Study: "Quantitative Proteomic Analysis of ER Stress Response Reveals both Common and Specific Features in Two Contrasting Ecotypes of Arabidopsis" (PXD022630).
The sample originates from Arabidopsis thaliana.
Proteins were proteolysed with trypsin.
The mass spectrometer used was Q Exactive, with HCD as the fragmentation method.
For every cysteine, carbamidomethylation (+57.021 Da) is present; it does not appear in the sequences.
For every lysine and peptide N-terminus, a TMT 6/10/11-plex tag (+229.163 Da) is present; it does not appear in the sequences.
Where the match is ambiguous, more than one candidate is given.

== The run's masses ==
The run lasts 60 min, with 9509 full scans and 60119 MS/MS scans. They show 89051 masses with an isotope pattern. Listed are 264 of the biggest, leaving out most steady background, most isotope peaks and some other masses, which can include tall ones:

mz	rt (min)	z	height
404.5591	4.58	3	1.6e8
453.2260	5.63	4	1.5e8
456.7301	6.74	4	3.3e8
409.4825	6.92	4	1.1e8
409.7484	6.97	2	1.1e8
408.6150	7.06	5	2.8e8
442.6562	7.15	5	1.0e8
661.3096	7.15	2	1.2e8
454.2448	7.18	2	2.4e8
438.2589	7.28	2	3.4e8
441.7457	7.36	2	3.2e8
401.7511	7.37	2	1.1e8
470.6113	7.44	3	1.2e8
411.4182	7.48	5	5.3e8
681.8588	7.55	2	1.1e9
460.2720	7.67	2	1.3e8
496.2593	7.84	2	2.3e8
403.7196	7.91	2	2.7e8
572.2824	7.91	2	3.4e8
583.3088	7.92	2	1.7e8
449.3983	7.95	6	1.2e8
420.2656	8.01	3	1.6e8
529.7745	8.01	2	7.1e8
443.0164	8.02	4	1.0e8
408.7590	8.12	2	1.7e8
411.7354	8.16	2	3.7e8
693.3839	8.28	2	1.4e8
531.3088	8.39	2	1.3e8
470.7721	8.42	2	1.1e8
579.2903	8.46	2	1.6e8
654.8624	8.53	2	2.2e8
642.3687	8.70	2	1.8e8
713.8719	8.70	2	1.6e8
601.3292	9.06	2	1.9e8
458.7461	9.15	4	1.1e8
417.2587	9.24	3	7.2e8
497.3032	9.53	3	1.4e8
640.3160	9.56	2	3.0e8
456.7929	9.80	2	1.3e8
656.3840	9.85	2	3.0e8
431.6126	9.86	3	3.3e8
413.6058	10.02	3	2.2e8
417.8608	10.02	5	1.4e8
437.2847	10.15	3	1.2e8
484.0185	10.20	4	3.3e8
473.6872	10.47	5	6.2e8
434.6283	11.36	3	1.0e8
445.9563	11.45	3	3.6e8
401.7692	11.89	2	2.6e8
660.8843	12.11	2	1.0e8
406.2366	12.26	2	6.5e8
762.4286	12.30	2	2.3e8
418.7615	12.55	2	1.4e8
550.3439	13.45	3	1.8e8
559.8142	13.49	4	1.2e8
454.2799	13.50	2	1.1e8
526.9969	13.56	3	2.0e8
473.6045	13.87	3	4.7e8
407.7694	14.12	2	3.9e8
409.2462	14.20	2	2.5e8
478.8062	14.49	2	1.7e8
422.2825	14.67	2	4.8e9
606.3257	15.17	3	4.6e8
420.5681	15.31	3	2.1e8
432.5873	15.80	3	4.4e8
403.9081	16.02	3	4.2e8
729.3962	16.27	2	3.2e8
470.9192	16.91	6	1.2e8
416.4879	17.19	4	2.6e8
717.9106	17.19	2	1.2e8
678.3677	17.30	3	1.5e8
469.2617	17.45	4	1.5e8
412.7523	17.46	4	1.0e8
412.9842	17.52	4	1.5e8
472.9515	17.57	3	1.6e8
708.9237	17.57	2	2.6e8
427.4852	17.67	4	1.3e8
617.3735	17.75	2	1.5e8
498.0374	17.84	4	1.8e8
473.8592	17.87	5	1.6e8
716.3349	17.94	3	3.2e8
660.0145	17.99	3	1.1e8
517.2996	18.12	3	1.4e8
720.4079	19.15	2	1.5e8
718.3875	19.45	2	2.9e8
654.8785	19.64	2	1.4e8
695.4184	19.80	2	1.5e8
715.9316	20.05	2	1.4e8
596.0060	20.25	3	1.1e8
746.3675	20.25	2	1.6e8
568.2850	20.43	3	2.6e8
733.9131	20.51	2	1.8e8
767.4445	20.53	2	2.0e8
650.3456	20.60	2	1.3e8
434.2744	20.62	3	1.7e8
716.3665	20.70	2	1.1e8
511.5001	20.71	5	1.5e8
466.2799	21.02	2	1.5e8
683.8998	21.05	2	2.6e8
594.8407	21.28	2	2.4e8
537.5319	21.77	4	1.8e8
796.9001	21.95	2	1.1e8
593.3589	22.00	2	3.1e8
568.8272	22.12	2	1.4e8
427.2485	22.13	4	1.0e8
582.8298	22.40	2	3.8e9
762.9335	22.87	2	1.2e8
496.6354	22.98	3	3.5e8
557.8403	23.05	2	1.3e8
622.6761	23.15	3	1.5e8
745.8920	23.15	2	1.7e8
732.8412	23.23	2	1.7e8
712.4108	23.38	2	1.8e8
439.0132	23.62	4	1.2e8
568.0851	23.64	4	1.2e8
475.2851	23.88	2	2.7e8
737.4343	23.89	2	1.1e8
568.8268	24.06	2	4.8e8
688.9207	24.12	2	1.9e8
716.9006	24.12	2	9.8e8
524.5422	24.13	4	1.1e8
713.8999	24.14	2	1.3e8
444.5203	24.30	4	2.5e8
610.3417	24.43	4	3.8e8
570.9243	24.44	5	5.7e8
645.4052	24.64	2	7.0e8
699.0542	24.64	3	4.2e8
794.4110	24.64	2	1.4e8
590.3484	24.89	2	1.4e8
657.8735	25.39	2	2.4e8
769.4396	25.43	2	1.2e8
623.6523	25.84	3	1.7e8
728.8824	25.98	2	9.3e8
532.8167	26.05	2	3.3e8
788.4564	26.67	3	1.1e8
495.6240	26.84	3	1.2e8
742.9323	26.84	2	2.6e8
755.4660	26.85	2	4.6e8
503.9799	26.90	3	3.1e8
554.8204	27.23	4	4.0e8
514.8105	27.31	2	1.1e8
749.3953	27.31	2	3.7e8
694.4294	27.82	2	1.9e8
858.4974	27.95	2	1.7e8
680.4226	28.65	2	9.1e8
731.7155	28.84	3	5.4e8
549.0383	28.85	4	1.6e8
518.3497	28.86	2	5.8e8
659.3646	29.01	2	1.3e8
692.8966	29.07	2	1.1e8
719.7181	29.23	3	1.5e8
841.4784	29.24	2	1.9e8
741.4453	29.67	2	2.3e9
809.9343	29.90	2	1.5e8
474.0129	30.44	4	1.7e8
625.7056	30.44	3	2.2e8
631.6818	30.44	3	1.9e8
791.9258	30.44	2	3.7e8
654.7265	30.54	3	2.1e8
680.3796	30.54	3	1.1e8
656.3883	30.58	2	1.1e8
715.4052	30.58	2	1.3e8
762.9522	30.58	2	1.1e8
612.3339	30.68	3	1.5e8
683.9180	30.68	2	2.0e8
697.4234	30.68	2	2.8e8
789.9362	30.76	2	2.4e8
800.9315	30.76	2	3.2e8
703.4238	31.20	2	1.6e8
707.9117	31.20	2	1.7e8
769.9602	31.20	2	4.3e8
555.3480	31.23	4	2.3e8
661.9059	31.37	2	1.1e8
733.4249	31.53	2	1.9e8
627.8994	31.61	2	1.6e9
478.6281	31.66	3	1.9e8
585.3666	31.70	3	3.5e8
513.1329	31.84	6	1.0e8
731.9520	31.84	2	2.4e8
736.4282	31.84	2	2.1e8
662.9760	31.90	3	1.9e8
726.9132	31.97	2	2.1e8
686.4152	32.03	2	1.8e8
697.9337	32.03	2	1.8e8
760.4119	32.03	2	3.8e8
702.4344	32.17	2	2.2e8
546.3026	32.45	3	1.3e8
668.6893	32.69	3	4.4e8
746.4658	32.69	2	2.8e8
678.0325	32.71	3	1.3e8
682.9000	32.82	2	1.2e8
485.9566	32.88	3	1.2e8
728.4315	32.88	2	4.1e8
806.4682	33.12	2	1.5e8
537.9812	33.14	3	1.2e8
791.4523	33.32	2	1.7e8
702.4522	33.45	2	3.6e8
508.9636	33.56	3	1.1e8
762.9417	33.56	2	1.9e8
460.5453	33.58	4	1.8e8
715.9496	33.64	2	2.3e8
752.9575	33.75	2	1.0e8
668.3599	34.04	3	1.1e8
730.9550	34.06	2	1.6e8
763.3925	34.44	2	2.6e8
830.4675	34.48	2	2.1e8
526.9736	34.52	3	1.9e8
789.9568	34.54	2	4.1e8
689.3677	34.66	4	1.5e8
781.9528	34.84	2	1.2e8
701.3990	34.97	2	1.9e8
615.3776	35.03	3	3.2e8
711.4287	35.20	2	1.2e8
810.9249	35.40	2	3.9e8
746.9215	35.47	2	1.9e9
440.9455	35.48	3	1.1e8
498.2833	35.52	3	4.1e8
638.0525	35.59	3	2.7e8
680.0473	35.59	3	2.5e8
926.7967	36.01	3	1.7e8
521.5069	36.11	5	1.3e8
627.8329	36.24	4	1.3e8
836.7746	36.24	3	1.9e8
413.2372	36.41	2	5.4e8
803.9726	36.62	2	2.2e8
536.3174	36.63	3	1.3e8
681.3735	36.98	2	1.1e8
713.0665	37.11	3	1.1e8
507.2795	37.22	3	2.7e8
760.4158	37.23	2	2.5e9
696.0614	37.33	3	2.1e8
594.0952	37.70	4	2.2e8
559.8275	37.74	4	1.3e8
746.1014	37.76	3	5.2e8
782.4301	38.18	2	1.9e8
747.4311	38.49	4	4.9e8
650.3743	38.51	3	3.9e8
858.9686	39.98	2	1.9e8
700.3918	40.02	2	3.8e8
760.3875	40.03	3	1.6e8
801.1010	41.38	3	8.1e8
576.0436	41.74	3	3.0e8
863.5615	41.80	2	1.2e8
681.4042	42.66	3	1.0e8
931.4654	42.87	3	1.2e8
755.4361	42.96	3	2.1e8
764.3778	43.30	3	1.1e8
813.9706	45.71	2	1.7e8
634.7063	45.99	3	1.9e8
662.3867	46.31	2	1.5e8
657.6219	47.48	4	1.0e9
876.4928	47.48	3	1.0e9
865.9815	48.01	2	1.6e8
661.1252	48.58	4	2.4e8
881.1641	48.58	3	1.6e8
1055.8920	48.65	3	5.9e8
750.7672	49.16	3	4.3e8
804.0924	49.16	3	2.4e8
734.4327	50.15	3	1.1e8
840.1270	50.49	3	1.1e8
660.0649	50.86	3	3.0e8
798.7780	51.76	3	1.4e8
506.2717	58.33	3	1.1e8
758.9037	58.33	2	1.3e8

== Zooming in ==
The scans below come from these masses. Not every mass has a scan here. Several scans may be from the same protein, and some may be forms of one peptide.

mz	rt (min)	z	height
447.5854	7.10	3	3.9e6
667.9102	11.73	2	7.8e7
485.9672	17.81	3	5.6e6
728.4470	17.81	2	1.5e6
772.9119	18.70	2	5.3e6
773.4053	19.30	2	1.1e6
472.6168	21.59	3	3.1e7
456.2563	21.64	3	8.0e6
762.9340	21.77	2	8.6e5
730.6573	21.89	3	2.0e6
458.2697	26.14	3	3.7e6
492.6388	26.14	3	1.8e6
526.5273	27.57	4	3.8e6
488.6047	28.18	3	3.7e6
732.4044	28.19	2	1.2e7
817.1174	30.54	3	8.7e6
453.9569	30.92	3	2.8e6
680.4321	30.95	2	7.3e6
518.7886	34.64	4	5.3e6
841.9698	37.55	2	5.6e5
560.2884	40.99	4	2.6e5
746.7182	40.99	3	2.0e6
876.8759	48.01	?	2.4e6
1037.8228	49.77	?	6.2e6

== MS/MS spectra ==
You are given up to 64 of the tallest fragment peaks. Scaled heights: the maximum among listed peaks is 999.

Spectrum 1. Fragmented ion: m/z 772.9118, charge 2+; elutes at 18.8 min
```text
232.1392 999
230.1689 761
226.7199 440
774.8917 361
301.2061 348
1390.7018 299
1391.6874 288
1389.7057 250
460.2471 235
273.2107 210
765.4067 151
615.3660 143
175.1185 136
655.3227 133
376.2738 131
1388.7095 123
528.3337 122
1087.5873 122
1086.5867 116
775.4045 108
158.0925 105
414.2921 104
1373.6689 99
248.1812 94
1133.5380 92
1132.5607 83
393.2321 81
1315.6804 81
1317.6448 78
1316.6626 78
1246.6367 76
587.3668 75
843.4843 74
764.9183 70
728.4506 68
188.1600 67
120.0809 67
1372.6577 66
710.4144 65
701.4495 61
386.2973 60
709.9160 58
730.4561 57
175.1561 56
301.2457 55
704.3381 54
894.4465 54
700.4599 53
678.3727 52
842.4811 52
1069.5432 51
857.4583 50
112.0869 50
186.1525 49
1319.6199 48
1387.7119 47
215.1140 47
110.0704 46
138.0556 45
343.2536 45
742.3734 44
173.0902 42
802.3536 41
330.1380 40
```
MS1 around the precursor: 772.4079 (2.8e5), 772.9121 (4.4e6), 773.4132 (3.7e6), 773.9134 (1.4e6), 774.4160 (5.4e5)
Proposed sequence: AINSLNGADLDGR
Match probability: 99%
Other contenders: none
Peaks accounted for: [(112.09, "Imm-R-NH3"), (158.09, "y_1-NH3"), (175.12, "y_1"), (215.11, "y_2-NH3"), (230.17, "tag ion"), (232.14, "y_2"), (273.21, "a_1"), (301.21, "b_1"), (330.14, "y_3-NH3"), (386.30, "a_2"), (414.29, "b_2"), (460.25, "y_4"), (528.33, "b_3"), (587.37, "a_4"), (615.37, "b_4"), (700.46, "a_5"), (728.45, "b_5"), (842.48, "b_6")]

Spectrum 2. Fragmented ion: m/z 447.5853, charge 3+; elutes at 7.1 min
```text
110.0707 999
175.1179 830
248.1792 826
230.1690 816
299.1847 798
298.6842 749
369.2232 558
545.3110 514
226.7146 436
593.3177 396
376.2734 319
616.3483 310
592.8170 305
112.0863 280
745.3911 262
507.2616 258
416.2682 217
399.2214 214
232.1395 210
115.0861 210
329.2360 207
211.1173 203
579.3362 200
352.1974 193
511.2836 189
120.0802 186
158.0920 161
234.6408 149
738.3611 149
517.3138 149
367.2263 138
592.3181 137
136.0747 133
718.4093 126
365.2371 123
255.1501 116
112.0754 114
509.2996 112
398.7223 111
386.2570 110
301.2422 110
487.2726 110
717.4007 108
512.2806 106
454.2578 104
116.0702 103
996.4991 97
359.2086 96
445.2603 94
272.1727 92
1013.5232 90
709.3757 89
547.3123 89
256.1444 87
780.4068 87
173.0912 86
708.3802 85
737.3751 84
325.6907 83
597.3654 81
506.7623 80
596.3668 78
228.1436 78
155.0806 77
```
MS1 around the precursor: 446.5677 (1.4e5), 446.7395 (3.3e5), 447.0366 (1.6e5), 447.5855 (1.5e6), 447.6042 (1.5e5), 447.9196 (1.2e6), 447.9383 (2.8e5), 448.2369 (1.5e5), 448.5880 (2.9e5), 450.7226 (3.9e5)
Proposed sequence: VSEAEARPPR
Match probability: 99%
Other contenders: none
Peaks accounted for: [(112.09, "Imm-R-NH3"), (158.09, "y_1-NH3"), (175.12, "y_1"), (230.17, "tag ion"), (272.17, "y_2"), (298.68, "y_5(2+)"), (301.24, "a_1"), (329.24, "b_1"), (352.20, "y_3-NH3"), (369.22, "y_3"), (398.72, "y_7(2+)"), (416.27, "b_2"), (506.76, "y_9(2+)"), (517.31, "a_3"), (545.31, "b_3"), (579.34, "y_5-NH3"), (596.37, "y_5"), (616.35, "b_4"), (708.38, "y_6-NH3"), (717.40, "a_5"), (745.39, "b_5")]

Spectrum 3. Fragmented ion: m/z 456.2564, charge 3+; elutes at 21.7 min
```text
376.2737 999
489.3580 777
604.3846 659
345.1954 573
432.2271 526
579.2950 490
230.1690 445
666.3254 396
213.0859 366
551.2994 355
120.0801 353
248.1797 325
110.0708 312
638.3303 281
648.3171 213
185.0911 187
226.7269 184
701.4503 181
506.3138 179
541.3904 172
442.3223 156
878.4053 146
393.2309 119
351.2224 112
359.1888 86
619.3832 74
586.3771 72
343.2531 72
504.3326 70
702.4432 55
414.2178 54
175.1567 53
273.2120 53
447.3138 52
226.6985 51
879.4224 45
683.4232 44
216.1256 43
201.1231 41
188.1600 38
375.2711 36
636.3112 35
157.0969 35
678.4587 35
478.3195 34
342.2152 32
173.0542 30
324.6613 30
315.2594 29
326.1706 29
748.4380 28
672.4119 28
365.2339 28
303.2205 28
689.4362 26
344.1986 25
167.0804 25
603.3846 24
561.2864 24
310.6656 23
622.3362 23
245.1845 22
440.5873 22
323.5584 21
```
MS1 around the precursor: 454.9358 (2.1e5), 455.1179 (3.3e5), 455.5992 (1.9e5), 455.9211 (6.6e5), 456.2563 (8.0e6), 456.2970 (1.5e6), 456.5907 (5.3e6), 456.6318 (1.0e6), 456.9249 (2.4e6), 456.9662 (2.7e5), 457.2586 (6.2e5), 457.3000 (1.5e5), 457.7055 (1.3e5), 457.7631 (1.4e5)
Proposed sequence: N[Deamidated]SFSPDLK
Match probability: 99%
Other contenders: none
Peaks accounted for: [(120.08, "Imm-F"), (157.10, "internal SP-CO"), (167.08, "internal SP-H2O"), (185.09, "internal SP"), (213.09, "internal PD"), (230.17, "tag ion"), (245.18, "y_2(2+)"), (326.17, "internal PDL"), (342.22, "y_4-H2O(2+)"), (345.20, "b_1"), (351.22, "y_4(2+)"), (376.27, "y_1"), (414.22, "b_2-H2O"), (432.23, "b_2"), (489.36, "y_2"), (551.30, "a_3"), (561.29, "b_3-H2O"), (579.30, "b_3"), (586.38, "y_3-H2O"), (604.38, "y_3"), (638.33, "a_4"), (648.32, "b_4-H2O"), (666.33, "b_4"), (683.42, "y_4-H2O"), (878.41, "b_6"), (879.42, "b_6 13C")]

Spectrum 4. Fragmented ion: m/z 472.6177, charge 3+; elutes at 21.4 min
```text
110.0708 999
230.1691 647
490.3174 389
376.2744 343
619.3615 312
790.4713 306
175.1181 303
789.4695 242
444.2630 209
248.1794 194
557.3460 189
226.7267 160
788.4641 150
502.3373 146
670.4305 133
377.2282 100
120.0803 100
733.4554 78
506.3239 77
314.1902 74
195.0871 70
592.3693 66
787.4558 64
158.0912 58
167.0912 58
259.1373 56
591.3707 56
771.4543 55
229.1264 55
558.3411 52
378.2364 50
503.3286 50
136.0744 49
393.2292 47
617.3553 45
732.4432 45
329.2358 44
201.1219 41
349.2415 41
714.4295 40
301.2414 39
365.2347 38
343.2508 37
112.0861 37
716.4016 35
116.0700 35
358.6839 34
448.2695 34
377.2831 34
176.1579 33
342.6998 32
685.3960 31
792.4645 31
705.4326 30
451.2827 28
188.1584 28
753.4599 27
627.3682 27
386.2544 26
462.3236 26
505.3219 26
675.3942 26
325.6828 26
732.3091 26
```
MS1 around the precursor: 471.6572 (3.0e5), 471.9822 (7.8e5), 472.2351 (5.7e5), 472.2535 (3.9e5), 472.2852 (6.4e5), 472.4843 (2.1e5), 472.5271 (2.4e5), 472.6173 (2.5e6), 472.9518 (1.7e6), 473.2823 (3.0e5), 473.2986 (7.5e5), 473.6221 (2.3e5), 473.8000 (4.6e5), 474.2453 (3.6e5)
Proposed sequence: FLELGHNK
Match probability: 99%
Other contenders: none
Peaks accounted for: [(110.07, "Imm-H"), (120.08, "Imm-F"), (167.09, "internal GH-CO"), (195.09, "internal GH"), (230.17, "tag ion"), (314.19, "y_3(2+)"), (342.70, "y_4(2+)"), (349.24, "a_1"), (376.27, "y_1"), (377.28, "y_1 13C"), (462.32, "a_2"), (490.32, "b_2"), (591.37, "a_3"), (619.36, "b_3"), (627.37, "y_3"), (714.43, "b_4-H2O"), (732.44, "b_4"), (771.45, "b_5-H2O"), (789.47, "b_5")]

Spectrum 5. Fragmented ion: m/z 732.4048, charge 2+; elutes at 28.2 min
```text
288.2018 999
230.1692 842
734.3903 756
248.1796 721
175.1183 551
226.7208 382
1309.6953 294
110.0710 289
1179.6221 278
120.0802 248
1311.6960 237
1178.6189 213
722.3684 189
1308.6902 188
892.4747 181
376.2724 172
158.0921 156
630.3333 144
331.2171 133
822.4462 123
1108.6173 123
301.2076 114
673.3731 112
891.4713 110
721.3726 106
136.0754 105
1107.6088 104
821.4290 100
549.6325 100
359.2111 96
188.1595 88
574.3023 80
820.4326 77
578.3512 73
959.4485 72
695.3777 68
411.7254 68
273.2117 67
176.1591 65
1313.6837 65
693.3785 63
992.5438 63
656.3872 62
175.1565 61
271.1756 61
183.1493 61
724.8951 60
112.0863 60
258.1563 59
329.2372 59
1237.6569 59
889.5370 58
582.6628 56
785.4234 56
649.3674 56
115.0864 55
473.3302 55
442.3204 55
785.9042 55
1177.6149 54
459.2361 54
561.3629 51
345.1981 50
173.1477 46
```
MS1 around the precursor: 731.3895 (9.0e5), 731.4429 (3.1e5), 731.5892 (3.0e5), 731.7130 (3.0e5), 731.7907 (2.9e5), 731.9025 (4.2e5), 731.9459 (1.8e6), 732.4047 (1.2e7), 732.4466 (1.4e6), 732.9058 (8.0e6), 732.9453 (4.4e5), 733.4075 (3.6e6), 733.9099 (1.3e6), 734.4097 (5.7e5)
Proposed sequence: EGTGFVAVADLR
Match probability: 99%
Other contenders: none
Peaks accounted for: [(112.09, "Imm-R-NH3"), (120.08, "Imm-F"), (158.09, "y_1-NH3"), (175.12, "y_1"), (230.17, "tag ion"), (271.18, "y_2-NH3"), (288.20, "y_2"), (331.22, "a_1"), (359.21, "b_1"), (574.30, "b_4"), (693.38, "a_5"), (721.37, "b_5"), (820.43, "b_6"), (891.47, "b_7")]

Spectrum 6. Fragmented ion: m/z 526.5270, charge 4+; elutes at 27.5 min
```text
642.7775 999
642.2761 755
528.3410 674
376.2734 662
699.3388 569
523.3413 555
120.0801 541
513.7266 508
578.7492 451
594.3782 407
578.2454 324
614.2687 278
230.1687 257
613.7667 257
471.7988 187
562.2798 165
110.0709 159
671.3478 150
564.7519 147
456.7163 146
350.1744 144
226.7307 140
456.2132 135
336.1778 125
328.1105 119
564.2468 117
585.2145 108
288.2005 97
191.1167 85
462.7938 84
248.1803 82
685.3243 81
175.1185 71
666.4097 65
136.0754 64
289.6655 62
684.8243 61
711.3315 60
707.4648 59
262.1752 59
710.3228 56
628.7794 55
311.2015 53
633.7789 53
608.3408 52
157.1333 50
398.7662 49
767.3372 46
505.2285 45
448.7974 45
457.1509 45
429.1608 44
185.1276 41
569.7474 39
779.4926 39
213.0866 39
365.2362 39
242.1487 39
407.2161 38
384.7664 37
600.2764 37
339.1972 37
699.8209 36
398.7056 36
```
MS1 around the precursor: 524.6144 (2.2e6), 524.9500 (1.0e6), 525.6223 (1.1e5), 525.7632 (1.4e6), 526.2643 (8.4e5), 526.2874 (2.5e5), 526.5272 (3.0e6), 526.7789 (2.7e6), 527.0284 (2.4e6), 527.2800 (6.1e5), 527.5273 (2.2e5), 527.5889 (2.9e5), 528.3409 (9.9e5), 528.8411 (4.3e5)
Proposed sequence: ATCHPDDEAGLLAFK
Match probability: 99%
Other contenders: none
Peaks accounted for: [(110.07, "Imm-H"), (120.08, "Imm-F"), (157.13, "internal LA-CO"), (185.13, "internal LA"), (213.09, "internal PD"), (230.17, "tag ion"), (242.15, "internal AGL"), (262.18, "y_2(2+)"), (328.11, "internal PDD"), (350.17, "b_4(2+)"), (376.27, "y_1"), (456.21, "b_6(2+)"), (456.72, "b_6(2+) 13C"), (457.15, "internal PDDE"), (513.73, "b_7(2+)"), (523.34, "y_2"), (562.28, "b_3"), (578.25, "b_8(2+)"), (578.75, "b_8(2+) 13C"), (585.21, "internal PDDEAG"), (594.38, "y_3"), (613.77, "b_9(2+)"), (614.27, "b_9(2+) 13C"), (642.28, "b_10(2+)"), (642.78, "b_10(2+) 13C"), (671.35, "a_4"), (699.34, "b_4"), (707.46, "y_4")]

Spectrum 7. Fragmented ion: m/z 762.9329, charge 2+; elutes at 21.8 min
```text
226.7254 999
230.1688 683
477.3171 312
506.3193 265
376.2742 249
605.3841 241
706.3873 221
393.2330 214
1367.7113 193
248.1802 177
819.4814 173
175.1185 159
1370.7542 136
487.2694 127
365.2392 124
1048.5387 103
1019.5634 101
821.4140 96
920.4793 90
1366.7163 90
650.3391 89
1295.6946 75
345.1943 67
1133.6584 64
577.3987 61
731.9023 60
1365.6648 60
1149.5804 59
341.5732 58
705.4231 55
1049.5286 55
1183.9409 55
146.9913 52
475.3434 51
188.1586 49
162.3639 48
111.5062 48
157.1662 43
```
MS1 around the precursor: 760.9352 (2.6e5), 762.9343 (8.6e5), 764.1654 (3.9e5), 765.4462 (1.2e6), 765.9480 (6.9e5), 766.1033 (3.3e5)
Proposed sequence: YLVVDNDTK
Match probability: 99%
Other contenders: none
Peaks accounted for: [(230.17, "tag ion"), (345.19, "y_4-NH3(2+)"), (365.24, "a_1"), (376.27, "y_1"), (393.23, "b_1"), (477.32, "y_2"), (506.32, "b_2"), (577.40, "a_3"), (605.38, "b_3"), (706.39, "y_4"), (819.48, "b_5"), (821.41, "y_5"), (920.48, "y_6"), (1019.56, "y_7"), (1048.54, "b_7"), (1049.53, "b_7 13C"), (1149.58, "b_8")]

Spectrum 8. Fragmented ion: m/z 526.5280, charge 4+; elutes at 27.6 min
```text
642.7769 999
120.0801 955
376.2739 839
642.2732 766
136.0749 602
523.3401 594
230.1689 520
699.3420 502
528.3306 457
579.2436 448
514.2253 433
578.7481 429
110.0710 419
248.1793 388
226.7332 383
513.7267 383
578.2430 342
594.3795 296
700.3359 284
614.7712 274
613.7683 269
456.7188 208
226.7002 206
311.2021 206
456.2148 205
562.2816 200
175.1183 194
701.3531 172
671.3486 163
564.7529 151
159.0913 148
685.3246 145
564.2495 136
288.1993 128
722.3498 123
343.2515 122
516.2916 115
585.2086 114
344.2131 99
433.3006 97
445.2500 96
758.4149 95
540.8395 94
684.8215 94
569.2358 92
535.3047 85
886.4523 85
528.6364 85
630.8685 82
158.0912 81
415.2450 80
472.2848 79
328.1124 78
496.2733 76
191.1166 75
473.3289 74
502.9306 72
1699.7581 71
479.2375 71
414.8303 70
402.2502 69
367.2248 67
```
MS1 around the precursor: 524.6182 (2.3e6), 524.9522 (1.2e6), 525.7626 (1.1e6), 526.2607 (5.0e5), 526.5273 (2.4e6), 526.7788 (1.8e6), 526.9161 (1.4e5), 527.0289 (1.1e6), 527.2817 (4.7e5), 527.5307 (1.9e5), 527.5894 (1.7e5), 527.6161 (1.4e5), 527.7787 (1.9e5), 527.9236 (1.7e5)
The same precursor as scan 6 and at about the same time. The peaks in common include that scan's b_6(2+), b_7(2+), b_8(2+), b_9(2+), b_10(2+), y_1, y_2 and y_3.
Proposed sequence: ATCHPDDEAGLLAFK
Match probability: 99%
Other contenders: none
Peaks accounted for: [(110.07, "Imm-H"), (120.08, "Imm-F"), (230.17, "tag ion"), (328.11, "internal PDD"), (376.27, "y_1"), (402.25, "b_2"), (456.21, "b_6(2+)"), (456.72, "b_6(2+) 13C"), (513.73, "b_7(2+)"), (514.23, "b_7(2+) 13C"), (523.34, "y_2"), (562.28, "b_3"), (569.24, "b_8-H2O(2+)"), (578.24, "b_8(2+)"), (578.75, "b_8(2+) 13C"), (579.24, "b_8(2+) 13C2"), (585.21, "internal PDDEAG"), (594.38, "y_3"), (613.77, "b_9(2+)"), (642.27, "b_10(2+)"), (642.78, "b_10(2+) 13C"), (671.35, "a_4"), (699.34, "b_4"), (700.34, "b_4 13C")]

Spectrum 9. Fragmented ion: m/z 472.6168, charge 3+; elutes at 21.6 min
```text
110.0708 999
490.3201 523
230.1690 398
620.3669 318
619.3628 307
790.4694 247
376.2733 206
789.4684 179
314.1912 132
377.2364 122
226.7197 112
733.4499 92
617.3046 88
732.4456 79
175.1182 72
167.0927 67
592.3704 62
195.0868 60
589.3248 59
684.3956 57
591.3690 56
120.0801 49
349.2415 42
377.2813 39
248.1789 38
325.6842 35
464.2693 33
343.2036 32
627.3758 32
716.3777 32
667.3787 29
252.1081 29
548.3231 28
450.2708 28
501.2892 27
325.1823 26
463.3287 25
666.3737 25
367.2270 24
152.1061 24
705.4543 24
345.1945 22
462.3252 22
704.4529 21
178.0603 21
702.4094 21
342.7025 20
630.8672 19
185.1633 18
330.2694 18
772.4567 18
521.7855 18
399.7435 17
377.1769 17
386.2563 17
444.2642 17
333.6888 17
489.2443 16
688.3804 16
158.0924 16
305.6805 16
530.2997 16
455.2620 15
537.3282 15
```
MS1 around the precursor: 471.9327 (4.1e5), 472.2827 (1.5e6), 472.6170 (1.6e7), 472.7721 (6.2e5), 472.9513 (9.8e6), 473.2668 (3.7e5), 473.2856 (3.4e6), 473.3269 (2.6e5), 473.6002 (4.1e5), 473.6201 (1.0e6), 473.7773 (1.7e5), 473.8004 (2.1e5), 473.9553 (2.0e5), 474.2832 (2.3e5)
Same precursor as scan 4 and at about the same time. The peaks in common include that scan's b_2, b_3, b_4, b_5, y_1, y_3, y_3(2+) and y_4(2+).
Proposed sequence: FLELGHNK
Match probability: 99%
Other contenders: none
Peaks accounted for: [(110.07, "Imm-H"), (120.08, "Imm-F"), (167.09, "internal GH-CO"), (195.09, "internal GH"), (230.17, "tag ion"), (252.11, "internal HN"), (305.68, "y_3-NH3(2+)"), (314.19, "y_3(2+)"), (342.70, "y_4(2+)"), (349.24, "a_1"), (376.27, "y_1"), (377.24, "b_1"), (377.28, "y_1 13C"), (462.33, "a_2"), (490.32, "b_2"), (591.37, "a_3"), (619.36, "b_3"), (627.38, "y_3"), (684.40, "y_4"), (704.45, "a_4"), (732.45, "b_4"), (789.47, "b_5")]

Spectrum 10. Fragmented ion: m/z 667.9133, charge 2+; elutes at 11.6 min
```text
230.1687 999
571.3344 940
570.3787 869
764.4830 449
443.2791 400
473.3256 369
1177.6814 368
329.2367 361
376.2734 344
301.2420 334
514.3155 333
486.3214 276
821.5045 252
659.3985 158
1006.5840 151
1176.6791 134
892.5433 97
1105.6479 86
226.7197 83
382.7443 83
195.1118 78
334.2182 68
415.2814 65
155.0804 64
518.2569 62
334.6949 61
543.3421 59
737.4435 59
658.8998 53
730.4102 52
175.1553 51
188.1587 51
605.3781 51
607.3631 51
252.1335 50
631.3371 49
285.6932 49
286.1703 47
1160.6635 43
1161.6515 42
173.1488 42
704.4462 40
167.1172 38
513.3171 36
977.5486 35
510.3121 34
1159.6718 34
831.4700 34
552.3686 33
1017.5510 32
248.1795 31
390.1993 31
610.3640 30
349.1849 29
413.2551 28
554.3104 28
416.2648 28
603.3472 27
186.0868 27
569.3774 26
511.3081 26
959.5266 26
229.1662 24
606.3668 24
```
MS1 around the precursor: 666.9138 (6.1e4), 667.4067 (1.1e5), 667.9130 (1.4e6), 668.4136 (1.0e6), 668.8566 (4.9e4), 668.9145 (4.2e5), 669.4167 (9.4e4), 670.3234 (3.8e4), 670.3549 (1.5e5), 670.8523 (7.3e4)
Proposed sequence: VNAGPPPPK
Match probability: 99%
Other contenders: none
Peaks accounted for: [(155.08, "internal GP"), (167.12, "internal PP-CO"), (186.09, "internal NA"), (195.11, "internal PP"), (230.17, "tag ion"), (252.13, "internal GPP"), (301.24, "a_1"), (329.24, "b_1"), (334.22, "y_4(2+)"), (349.18, "internal GPPP"), (376.27, "y_1"), (382.74, "y_5(2+)"), (415.28, "a_2"), (443.28, "b_2"), (473.33, "y_2"), (486.32, "a_3"), (514.32, "b_3"), (543.34, "a_4"), (552.37, "y_3-H2O"), (554.31, "b_4-NH3"), (570.38, "y_3"), (571.33, "b_4"), (658.90, "p-H2O(2+)"), (659.40, "p-NH3(2+)"), (764.48, "y_5"), (821.50, "y_6"), (892.54, "y_7"), (1006.58, "y_8")]
Probably mixed in: CQIVTQK, charge 2, m/z 667.90; its peaks: b_2 518.26, y_3 605.38, b_3 631.34, y_4 704.45, b_4 730.41

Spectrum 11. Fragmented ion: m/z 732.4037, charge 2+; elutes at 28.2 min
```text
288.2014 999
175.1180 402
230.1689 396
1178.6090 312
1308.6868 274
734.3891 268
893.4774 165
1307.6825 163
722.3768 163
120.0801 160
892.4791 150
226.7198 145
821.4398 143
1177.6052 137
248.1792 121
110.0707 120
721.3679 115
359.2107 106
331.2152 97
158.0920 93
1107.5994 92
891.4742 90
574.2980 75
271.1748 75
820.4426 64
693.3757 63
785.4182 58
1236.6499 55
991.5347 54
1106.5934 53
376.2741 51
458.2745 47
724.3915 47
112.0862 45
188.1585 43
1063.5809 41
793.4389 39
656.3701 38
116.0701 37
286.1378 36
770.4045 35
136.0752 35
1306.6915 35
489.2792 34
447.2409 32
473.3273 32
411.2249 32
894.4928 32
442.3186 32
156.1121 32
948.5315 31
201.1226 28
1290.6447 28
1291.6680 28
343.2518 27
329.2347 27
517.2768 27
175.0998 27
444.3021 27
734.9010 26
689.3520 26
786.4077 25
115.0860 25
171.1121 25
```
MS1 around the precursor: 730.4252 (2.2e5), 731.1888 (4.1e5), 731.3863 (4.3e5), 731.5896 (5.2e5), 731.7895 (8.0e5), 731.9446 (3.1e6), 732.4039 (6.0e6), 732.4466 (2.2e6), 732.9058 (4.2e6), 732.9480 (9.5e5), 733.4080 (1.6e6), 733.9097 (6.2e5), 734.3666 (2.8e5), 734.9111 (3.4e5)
Same precursor as scan 5 and at about the same time. Recurring here: scan 5's b_1, b_4, b_5, b_6, b_7, y_1 and y_2.
Proposed sequence: EGTGFVAVADLR
Match probability: 99%
Other contenders: none
Peaks accounted for: [(112.09, "Imm-R-NH3"), (120.08, "Imm-F"), (158.09, "y_1-NH3"), (175.12, "y_1"), (230.17, "tag ion"), (271.17, "y_2-NH3"), (286.14, "internal VAD"), (288.20, "y_2"), (331.22, "a_1"), (359.21, "b_1"), (489.28, "a_3"), (517.28, "b_3"), (574.30, "b_4"), (693.38, "a_5"), (721.37, "b_5"), (820.44, "b_6"), (891.47, "b_7")]

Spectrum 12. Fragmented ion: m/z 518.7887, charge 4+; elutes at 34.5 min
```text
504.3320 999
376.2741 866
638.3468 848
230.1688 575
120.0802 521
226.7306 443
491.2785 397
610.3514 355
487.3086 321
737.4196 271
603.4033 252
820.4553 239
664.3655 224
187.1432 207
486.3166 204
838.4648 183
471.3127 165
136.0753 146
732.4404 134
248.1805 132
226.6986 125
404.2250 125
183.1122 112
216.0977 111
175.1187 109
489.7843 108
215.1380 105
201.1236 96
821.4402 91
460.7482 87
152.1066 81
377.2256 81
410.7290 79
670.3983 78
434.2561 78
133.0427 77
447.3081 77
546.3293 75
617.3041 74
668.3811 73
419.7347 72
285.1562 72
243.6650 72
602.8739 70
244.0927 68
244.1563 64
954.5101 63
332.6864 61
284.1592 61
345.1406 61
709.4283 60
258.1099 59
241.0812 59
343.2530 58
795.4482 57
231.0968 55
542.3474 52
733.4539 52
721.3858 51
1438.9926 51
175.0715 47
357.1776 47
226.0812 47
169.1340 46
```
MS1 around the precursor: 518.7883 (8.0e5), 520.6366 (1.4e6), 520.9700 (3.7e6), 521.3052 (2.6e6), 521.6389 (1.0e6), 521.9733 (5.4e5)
Proposed sequence: GFGFVTLSSSQEVQK
Match probability: 99%
Other contenders: none
Peaks accounted for: [(120.08, "Imm-F"), (175.07, "internal SS"), (183.11, "internal VT-H2O"), (187.14, "internal TL-CO"), (201.12, "internal VT"), (215.14, "internal TL"), (216.10, "internal SQ"), (230.17, "tag ion"), (244.16, "y_2-NH3(2+)"), (258.11, "internal QE"), (345.14, "internal SQE"), (357.18, "internal QEV"), (376.27, "y_1"), (434.26, "b_2"), (486.32, "y_2-H2O"), (487.31, "y_2-NH3"), (491.28, "b_3"), (504.33, "y_2"), (603.40, "y_3"), (610.35, "a_4"), (638.35, "b_4"), (709.43, "a_5"), (732.44, "y_4"), (733.45, "y_4 13C"), (737.42, "b_5"), (820.46, "b_6-H2O"), (838.46, "b_6")]

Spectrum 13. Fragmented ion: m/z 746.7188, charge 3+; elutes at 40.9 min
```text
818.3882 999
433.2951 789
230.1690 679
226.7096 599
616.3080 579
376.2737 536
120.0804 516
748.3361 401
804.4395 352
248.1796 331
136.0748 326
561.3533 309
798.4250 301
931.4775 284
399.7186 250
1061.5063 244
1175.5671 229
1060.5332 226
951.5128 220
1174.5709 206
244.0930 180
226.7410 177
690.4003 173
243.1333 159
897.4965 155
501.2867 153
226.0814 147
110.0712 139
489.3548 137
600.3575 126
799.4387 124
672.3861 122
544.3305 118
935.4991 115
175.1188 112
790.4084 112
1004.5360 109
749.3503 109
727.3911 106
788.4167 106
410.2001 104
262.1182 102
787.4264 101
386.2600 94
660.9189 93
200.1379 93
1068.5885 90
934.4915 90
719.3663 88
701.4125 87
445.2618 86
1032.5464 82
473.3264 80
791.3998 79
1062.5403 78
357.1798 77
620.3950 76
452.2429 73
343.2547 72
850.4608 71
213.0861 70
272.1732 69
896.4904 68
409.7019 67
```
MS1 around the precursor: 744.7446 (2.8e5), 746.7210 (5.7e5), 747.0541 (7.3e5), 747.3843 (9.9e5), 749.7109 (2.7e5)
Proposed sequence: GVDDMALENLFNEQGK
Match probability: 99%
Other contenders: none
Peaks accounted for: [(120.08, "Imm-F"), (226.08, "internal EN-H2O"), (230.17, "tag ion"), (243.13, "internal LE"), (244.09, "internal EN"), (262.12, "internal FN"), (357.18, "internal LEN"), (376.27, "y_1"), (386.26, "b_2"), (433.30, "y_2"), (501.29, "b_3"), (544.33, "y_3-NH3"), (561.35, "y_3"), (616.31, "b_4"), (672.39, "y_4-H2O"), (690.40, "y_4"), (787.43, "y_5-NH3"), (804.44, "y_5"), (818.39, "b_6"), (931.48, "b_7"), (934.49, "y_6-NH3"), (951.51, "y_6"), (1060.53, "b_8"), (1174.57, "b_9"), (1175.57, "b_9 13C")]

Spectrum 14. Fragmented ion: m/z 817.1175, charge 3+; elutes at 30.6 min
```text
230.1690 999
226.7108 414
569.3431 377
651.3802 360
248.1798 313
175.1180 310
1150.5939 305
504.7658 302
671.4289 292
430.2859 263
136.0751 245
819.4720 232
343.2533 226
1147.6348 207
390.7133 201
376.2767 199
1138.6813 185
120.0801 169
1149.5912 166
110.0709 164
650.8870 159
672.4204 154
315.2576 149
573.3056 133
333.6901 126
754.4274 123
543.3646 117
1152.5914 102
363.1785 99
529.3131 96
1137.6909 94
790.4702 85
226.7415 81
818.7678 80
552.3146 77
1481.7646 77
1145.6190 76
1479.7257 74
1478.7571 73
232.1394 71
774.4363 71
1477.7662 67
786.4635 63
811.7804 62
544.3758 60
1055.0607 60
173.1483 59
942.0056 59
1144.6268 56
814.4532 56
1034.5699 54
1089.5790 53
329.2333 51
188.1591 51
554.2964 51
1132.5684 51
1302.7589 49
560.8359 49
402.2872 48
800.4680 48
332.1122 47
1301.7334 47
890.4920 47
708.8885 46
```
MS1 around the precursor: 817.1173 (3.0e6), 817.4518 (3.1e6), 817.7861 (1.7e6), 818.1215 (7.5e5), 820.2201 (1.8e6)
Proposed sequence: LSLQFSEDYPNKPPTVR
Match probability: 99%
Other contenders: none
Peaks accounted for: [(120.08, "Imm-F"), (136.08, "Imm-Y"), (175.12, "y_1"), (230.17, "tag ion"), (315.26, "a_1"), (332.11, "internal SED"), (343.25, "b_1"), (402.29, "a_2"), (430.29, "b_2"), (543.36, "b_3"), (544.38, "b_3 13C"), (552.31, "y_5-NH3"), (560.84, "y_8-NH3(2+)"), (569.34, "y_5"), (650.89, "y_9(2+)"), (671.43, "b_4"), (1034.57, "b_7"), (1132.57, "b_8-NH3"), (1137.69, "y_8"), (1149.59, "b_8")]

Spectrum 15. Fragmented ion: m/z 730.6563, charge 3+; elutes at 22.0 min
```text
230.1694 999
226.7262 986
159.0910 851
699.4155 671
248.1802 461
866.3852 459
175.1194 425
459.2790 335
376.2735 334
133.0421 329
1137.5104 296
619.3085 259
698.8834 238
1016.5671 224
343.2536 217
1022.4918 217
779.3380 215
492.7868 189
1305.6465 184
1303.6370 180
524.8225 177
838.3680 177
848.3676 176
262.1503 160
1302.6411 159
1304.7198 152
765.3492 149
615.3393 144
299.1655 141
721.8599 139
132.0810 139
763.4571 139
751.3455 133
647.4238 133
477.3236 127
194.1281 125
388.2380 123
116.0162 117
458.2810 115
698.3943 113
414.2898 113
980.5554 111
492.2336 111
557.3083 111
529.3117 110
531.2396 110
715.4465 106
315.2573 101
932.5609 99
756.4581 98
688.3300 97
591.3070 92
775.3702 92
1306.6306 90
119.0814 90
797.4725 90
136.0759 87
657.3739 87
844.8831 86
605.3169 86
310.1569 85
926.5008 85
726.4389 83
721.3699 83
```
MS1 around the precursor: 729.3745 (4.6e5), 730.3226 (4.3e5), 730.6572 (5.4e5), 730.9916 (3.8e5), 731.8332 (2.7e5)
Proposed sequence: GTACCSWN[Deamidated]GVTCLTTDR with an M+1 precursor
Match probability: 90%
Other contenders: none
Peaks accounted for: [(133.04, "Imm-C(cam)"), (159.09, "Imm-W"), (175.12, "y_1"), (230.17, "tag ion"), (388.24, "b_2"), (459.28, "b_3"), (492.23, "y_4"), (591.31, "a_4"), (605.32, "y_5"), (619.31, "b_4"), (751.35, "a_5"), (765.35, "y_6"), (779.34, "b_5"), (838.37, "a_6"), (848.37, "b_6-H2O"), (866.39, "b_6"), (1022.49, "y_9"), (1137.51, "y_10")]

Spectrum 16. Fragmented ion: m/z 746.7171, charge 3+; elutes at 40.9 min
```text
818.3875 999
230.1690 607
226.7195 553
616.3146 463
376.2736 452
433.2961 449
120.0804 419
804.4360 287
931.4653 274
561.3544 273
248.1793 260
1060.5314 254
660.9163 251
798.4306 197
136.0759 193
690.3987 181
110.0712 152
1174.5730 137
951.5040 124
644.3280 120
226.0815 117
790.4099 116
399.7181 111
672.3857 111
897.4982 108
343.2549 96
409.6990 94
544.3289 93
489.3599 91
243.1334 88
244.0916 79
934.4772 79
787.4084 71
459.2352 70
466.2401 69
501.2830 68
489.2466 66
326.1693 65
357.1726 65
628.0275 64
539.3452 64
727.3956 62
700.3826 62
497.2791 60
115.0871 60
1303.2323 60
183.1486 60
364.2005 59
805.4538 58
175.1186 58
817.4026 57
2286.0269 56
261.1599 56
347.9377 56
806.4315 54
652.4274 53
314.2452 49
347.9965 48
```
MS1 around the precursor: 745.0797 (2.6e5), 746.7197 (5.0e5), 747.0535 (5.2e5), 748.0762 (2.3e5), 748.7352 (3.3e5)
Same precursor as scan 13 and at about the same time. The peaks in common include that scan's b_8, b_9, y_1, y_2, y_3, y_4, y_5 and y_6.
Proposed sequence: GVDDMALENLFNEQGK
Match probability: 99%
Other contenders: none
Peaks accounted for: [(120.08, "Imm-F"), (226.08, "internal EN-H2O"), (230.17, "tag ion"), (243.13, "internal LE"), (244.09, "internal EN"), (261.16, "internal LF"), (357.17, "internal LEN"), (376.27, "y_1"), (433.30, "y_2"), (489.25, "internal NLFN"), (501.28, "b_3"), (544.33, "y_3-NH3"), (561.35, "y_3"), (616.31, "b_4"), (672.39, "y_4-H2O"), (690.40, "y_4"), (787.41, "y_5-NH3"), (804.44, "y_5"), (818.39, "b_6"), (931.47, "b_7"), (934.48, "y_6-NH3"), (951.50, "y_6"), (1060.53, "b_8"), (1174.57, "b_9")]

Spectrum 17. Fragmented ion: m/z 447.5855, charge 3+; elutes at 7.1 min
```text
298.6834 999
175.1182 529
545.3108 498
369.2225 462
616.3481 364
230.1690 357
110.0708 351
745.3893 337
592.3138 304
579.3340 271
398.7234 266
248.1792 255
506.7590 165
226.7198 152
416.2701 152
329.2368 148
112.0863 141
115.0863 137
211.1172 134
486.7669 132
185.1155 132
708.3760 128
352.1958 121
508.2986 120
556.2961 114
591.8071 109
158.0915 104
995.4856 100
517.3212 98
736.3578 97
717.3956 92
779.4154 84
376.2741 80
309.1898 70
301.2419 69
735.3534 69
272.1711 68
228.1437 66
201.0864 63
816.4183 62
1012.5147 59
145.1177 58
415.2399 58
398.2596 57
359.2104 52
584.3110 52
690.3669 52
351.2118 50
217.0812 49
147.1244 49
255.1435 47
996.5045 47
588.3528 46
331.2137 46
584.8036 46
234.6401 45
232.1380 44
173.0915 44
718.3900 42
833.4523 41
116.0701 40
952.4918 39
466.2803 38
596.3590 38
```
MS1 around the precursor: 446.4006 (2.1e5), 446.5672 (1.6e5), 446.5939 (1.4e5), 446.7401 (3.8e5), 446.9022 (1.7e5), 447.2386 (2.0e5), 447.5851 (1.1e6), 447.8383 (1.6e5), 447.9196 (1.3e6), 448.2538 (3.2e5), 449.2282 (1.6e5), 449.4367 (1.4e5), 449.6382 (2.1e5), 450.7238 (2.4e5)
The same precursor as scan 2 and at about the same time. The peaks in common include scan 2's b_5, y_1, y_2, y_3, y_5, y_5(2+), y_7(2+) and y_9(2+).
Proposed sequence: VSEAEARPPR
Match probability: 99%
Other contenders: none
Peaks accounted for: [(112.09, "Imm-R-NH3"), (158.09, "y_1-NH3"), (173.09, "internal EA-CO"), (175.12, "y_1"), (185.12, "y_3(2+)"), (201.09, "internal EA"), (217.08, "internal SE"), (228.14, "internal AR"), (230.17, "tag ion"), (255.14, "y_2-NH3"), (272.17, "y_2"), (298.68, "y_5(2+)"), (301.24, "a_1"), (329.24, "b_1"), (351.21, "y_3-H2O"), (352.20, "y_3-NH3"), (369.22, "y_3"), (398.26, "b_2-H2O"), (398.72, "y_7(2+)"), (416.27, "b_2"), (486.77, "b_7(2+)"), (506.76, "y_9(2+)"), (508.30, "y_4-NH3"), (517.32, "a_3"), (545.31, "b_3"), (579.33, "y_5-NH3"), (588.35, "a_4"), (596.36, "y_5"), (616.35, "b_4"), (708.38, "y_6-NH3"), (717.40, "a_5"), (718.39, "a_5 13C"), (745.39, "b_5"), (779.42, "y_7-NH3"), (816.42, "b_6"), (995.49, "y_9-NH3"), (996.50, "y_9-NH3 13C"), (1012.51, "y_9")]

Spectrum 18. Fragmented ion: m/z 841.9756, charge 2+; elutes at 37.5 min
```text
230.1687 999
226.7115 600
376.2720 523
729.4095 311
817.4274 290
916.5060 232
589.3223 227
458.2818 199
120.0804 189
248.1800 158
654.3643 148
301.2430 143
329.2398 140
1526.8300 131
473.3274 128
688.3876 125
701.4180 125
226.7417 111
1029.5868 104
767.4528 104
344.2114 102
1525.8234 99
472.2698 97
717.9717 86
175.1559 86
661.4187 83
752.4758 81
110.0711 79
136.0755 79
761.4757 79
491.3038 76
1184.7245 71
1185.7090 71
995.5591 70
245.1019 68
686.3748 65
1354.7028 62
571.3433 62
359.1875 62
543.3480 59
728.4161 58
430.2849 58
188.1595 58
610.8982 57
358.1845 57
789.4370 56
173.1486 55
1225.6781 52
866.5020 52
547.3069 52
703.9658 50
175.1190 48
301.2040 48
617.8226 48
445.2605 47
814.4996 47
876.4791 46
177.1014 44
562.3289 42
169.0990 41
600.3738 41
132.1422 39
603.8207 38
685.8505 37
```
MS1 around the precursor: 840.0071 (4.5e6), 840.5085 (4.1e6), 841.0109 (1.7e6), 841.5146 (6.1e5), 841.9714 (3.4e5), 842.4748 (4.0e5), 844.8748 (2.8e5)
Proposed sequence: VEMVEVIYDK
Match probability: 99%
Other contenders: none
Peaks accounted for: [(136.08, "Imm-Y"), (230.17, "tag ion"), (301.24, "a_1"), (329.24, "b_1"), (376.27, "y_1"), (430.28, "a_2"), (458.28, "b_2"), (491.30, "y_2"), (589.32, "b_3"), (654.36, "y_3"), (688.39, "b_4"), (767.45, "y_4"), (789.44, "a_5"), (817.43, "b_5"), (866.50, "y_5"), (916.51, "b_6"), (995.56, "y_6"), (1029.59, "b_7"), (1225.68, "y_8"), (1354.70, "y_9")]

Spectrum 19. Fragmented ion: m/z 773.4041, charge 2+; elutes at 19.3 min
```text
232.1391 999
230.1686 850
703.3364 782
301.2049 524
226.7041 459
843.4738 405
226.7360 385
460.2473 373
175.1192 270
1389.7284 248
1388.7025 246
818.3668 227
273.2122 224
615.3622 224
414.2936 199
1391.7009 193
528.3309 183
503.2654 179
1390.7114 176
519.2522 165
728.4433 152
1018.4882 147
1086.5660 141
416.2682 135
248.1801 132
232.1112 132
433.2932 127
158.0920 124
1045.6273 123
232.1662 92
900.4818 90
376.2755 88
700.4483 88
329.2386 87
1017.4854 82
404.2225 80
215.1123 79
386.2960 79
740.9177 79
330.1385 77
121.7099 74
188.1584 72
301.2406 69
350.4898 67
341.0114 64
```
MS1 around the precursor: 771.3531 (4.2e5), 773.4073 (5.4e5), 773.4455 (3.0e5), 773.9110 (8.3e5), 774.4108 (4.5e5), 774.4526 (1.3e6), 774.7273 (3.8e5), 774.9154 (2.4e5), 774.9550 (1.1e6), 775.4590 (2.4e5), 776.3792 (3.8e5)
Compared with scan 1, the neutral mass is about 0.98 Da heavier. The peaks in common include that scan's b_1, b_2, b_3, b_4, b_5, y_1, y_2 and y_4. Moved by the same mass: scan 1's b_6 to 843.47.
Proposed sequence: AINSLN[Deamidated]GADLDGR
Match probability: 99%
Other contenders: none
Peaks accounted for: [(158.09, "y_1-NH3"), (175.12, "y_1"), (215.11, "y_2-NH3"), (230.17, "tag ion"), (232.14, "y_2"), (273.21, "a_1"), (301.20, "b_1"), (330.14, "y_3-NH3"), (386.30, "a_2"), (414.29, "b_2"), (460.25, "y_4"), (528.33, "b_3"), (615.36, "b_4"), (700.45, "a_5"), (703.34, "y_7"), (728.44, "b_5"), (818.37, "y_8"), (843.47, "b_6"), (900.48, "b_7"), (1018.49, "y_10"), (1086.57, "b_9")]

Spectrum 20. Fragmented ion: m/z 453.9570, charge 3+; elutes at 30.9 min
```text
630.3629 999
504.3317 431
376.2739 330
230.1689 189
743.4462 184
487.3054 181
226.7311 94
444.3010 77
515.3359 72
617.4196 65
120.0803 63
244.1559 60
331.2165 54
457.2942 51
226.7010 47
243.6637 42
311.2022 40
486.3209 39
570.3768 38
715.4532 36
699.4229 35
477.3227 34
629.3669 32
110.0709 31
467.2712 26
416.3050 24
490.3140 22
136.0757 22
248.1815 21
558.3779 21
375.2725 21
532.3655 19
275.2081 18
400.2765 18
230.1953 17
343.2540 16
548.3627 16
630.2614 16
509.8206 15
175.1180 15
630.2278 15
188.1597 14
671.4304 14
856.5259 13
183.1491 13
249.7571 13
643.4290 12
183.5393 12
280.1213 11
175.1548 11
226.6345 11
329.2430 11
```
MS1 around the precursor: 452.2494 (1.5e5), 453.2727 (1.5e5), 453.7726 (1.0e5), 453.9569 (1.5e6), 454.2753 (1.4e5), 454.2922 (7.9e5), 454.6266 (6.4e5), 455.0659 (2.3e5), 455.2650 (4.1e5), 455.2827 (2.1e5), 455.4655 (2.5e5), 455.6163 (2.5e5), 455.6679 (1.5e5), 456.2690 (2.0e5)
Proposed sequence: TIADIIQK
Match probability: 98%
Other contenders: none
Peaks accounted for: [(230.17, "tag ion"), (244.16, "y_2-NH3(2+)"), (331.22, "b_1"), (376.27, "y_1"), (416.31, "a_2"), (444.30, "b_2"), (486.32, "y_2-H2O"), (487.31, "y_2-NH3"), (504.33, "y_2"), (515.34, "b_3"), (617.42, "y_3"), (630.36, "b_4"), (715.45, "a_5"), (743.45, "b_5"), (856.53, "b_6")]

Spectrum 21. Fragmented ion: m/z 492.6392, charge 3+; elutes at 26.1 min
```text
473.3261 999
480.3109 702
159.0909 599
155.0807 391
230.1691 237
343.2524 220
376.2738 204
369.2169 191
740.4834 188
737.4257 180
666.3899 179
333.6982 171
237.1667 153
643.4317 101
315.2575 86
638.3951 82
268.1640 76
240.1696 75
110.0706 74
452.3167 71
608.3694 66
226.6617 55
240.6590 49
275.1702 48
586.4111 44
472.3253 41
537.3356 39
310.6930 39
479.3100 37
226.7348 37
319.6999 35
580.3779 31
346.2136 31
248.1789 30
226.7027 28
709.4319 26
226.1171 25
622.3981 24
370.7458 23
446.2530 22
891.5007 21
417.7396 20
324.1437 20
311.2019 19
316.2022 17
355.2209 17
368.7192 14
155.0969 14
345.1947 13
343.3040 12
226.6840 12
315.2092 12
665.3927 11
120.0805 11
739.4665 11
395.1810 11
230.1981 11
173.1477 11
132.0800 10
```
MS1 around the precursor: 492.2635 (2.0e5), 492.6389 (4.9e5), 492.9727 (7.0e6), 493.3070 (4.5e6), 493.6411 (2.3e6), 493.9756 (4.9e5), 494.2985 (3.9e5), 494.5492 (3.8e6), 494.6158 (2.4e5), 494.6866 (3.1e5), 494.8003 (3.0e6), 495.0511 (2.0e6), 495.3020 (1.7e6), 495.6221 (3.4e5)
Proposed sequence: NRFSGVIPK
Match probability: 98%
Other contenders: none
Peaks accounted for: [(120.08, "Imm-F"), (230.17, "tag ion"), (237.17, "y_2(2+)"), (376.27, "y_1"), (473.33, "y_2"), (586.41, "y_3")]
Probably mixed in: IHWAPGLPK, charge 3, m/z 492.97; its peaks: b_2 480.31, y_4 643.43, b_3 666.39, b_4 737.43, y_5 740.48, b_6 891.50

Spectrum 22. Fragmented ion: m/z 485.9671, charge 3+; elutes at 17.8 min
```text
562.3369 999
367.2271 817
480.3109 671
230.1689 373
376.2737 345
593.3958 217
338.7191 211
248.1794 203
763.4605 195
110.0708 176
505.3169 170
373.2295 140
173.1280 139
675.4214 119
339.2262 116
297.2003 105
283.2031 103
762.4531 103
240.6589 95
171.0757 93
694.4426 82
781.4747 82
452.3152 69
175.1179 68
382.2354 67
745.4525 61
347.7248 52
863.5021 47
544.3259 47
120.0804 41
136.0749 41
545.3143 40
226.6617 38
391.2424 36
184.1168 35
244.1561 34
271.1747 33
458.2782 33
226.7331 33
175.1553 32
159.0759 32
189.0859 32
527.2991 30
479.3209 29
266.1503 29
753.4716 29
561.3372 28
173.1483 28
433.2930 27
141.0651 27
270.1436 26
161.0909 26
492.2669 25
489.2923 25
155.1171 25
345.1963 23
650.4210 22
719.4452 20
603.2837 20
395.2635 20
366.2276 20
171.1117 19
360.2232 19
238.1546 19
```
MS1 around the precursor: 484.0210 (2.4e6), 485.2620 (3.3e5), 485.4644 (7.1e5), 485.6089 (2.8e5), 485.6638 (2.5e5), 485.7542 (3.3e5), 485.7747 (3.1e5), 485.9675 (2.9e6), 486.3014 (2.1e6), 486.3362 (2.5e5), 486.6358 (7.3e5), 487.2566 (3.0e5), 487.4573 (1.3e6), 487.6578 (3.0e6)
Proposed sequence: HILTSIGEK
Match probability: 99%
Other contenders: none
Peaks accounted for: [(110.07, "Imm-H"), (161.09, "internal TS-CO"), (171.08, "internal TS-H2O"), (171.11, "internal IG"), (184.12, "b_1(2+)"), (189.09, "internal TS"), (230.17, "tag ion"), (240.66, "b_2(2+)"), (244.16, "y_2-H2O(2+)"), (297.20, "b_3(2+)"), (338.72, "b_4-H2O(2+)"), (339.23, "b_4-H2O(2+) 13C"), (347.72, "b_4(2+)"), (367.23, "b_1"), (376.27, "y_1"), (382.24, "b_5-H2O(2+)"), (391.24, "b_5(2+)"), (452.32, "a_2"), (480.31, "b_2"), (505.32, "y_2"), (544.33, "y_3-H2O"), (545.31, "y_3-NH3"), (562.34, "y_3"), (593.40, "b_3"), (675.42, "y_4"), (694.44, "b_4"), (753.47, "a_5"), (762.45, "y_5"), (763.46, "b_5-H2O"), (781.47, "b_5"), (863.50, "y_6")]

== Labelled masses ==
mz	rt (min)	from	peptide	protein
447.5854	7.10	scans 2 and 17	VSEAEARPPR	CP29A (or a close relative)
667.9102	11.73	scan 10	VNAGPPPPK	CP29A (or a close relative)
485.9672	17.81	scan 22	HILTSIGEK	CML13 (or a close relative)
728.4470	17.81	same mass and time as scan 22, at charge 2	HILTSIGEK	CML13 (or a close relative)
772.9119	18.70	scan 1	AINSLNGADLDGR	CP29A
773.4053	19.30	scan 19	AINSLN[Deamidated]GADLDGR	CP29A
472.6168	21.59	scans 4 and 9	FLELGHNK	Leucine-rich repeat-containing N-terminal plant-type domain-containing protein (A0A178WKH9)
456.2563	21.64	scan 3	N[Deamidated]SFSPDLK	CP29A
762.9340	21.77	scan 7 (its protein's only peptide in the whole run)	YLVVDNDTK	CCZ1A (rests on one peptide)
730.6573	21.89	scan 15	GTACCSWN[Deamidated]GVTCLTTDR with an M+1 precursor	Leucine-rich repeat-containing N-terminal plant-type domain-containing protein (A0A178WKH9)
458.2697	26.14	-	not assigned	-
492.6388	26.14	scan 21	NRFSGVIPK	Leucine-rich repeat-containing N-terminal plant-type domain-containing protein (A0A178WKH9)
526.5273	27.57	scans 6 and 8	ATCHPDDEAGLLAFK	Leucine-rich repeat-containing N-terminal plant-type domain-containing protein (A0A178WKH9)
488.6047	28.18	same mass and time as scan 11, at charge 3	EGTGFVAVADLR	CML13 (or a close relative)
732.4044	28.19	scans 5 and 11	EGTGFVAVADLR	CML13 (or a close relative)
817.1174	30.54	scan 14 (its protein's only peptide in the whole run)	LSLQFSEDYPNKPPTVR	UBC2 (or a close relative) (rests on one peptide)
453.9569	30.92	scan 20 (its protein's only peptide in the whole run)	TIADIIQK	UGT74F2 (rests on one peptide)
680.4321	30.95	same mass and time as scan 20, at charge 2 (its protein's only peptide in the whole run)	TIADIIQK	UGT74F2 (rests on one peptide)
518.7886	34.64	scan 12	GFGFVTLSSSQEVQK	CP29A
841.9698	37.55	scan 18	VEMVEVIYDK	CP29A (or a close relative)
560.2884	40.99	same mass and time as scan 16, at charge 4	GVDDMALENLFNEQGK	CP29A
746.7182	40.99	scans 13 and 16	GVDDMALENLFNEQGK	CP29A
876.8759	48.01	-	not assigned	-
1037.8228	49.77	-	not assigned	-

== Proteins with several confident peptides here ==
- Scans 1, 2, 3, 10, 12, 13, 16, 17, 18 and 19: 7 peptides of 29 kDa ribonucleoprotein, chloroplastic (CP29A, Q43349). These scans cover residues 93-100, 125-134, 172-180, 267-282, 299-326 and 330-339 of its 342 residues. 3 of the peptides could also come from a close relative.
- Scans 4, 6, 8, 9, 15 and 21: 4 peptides of Leucine-rich repeat-containing N-terminal plant-type domain-containing protein (AXX17_At1g34270, A0A178WKH9). These scans cover residues 25-39, 56-72, 251-258 and 281-289 of its 477 residues.
- Scans 5, 11 and 22: 2 peptides of Probable calcium-binding protein CML13 (CML13, Q94AZ4). These scans cover residues 95-115 of its 148 residues. Each could also come from a close relative.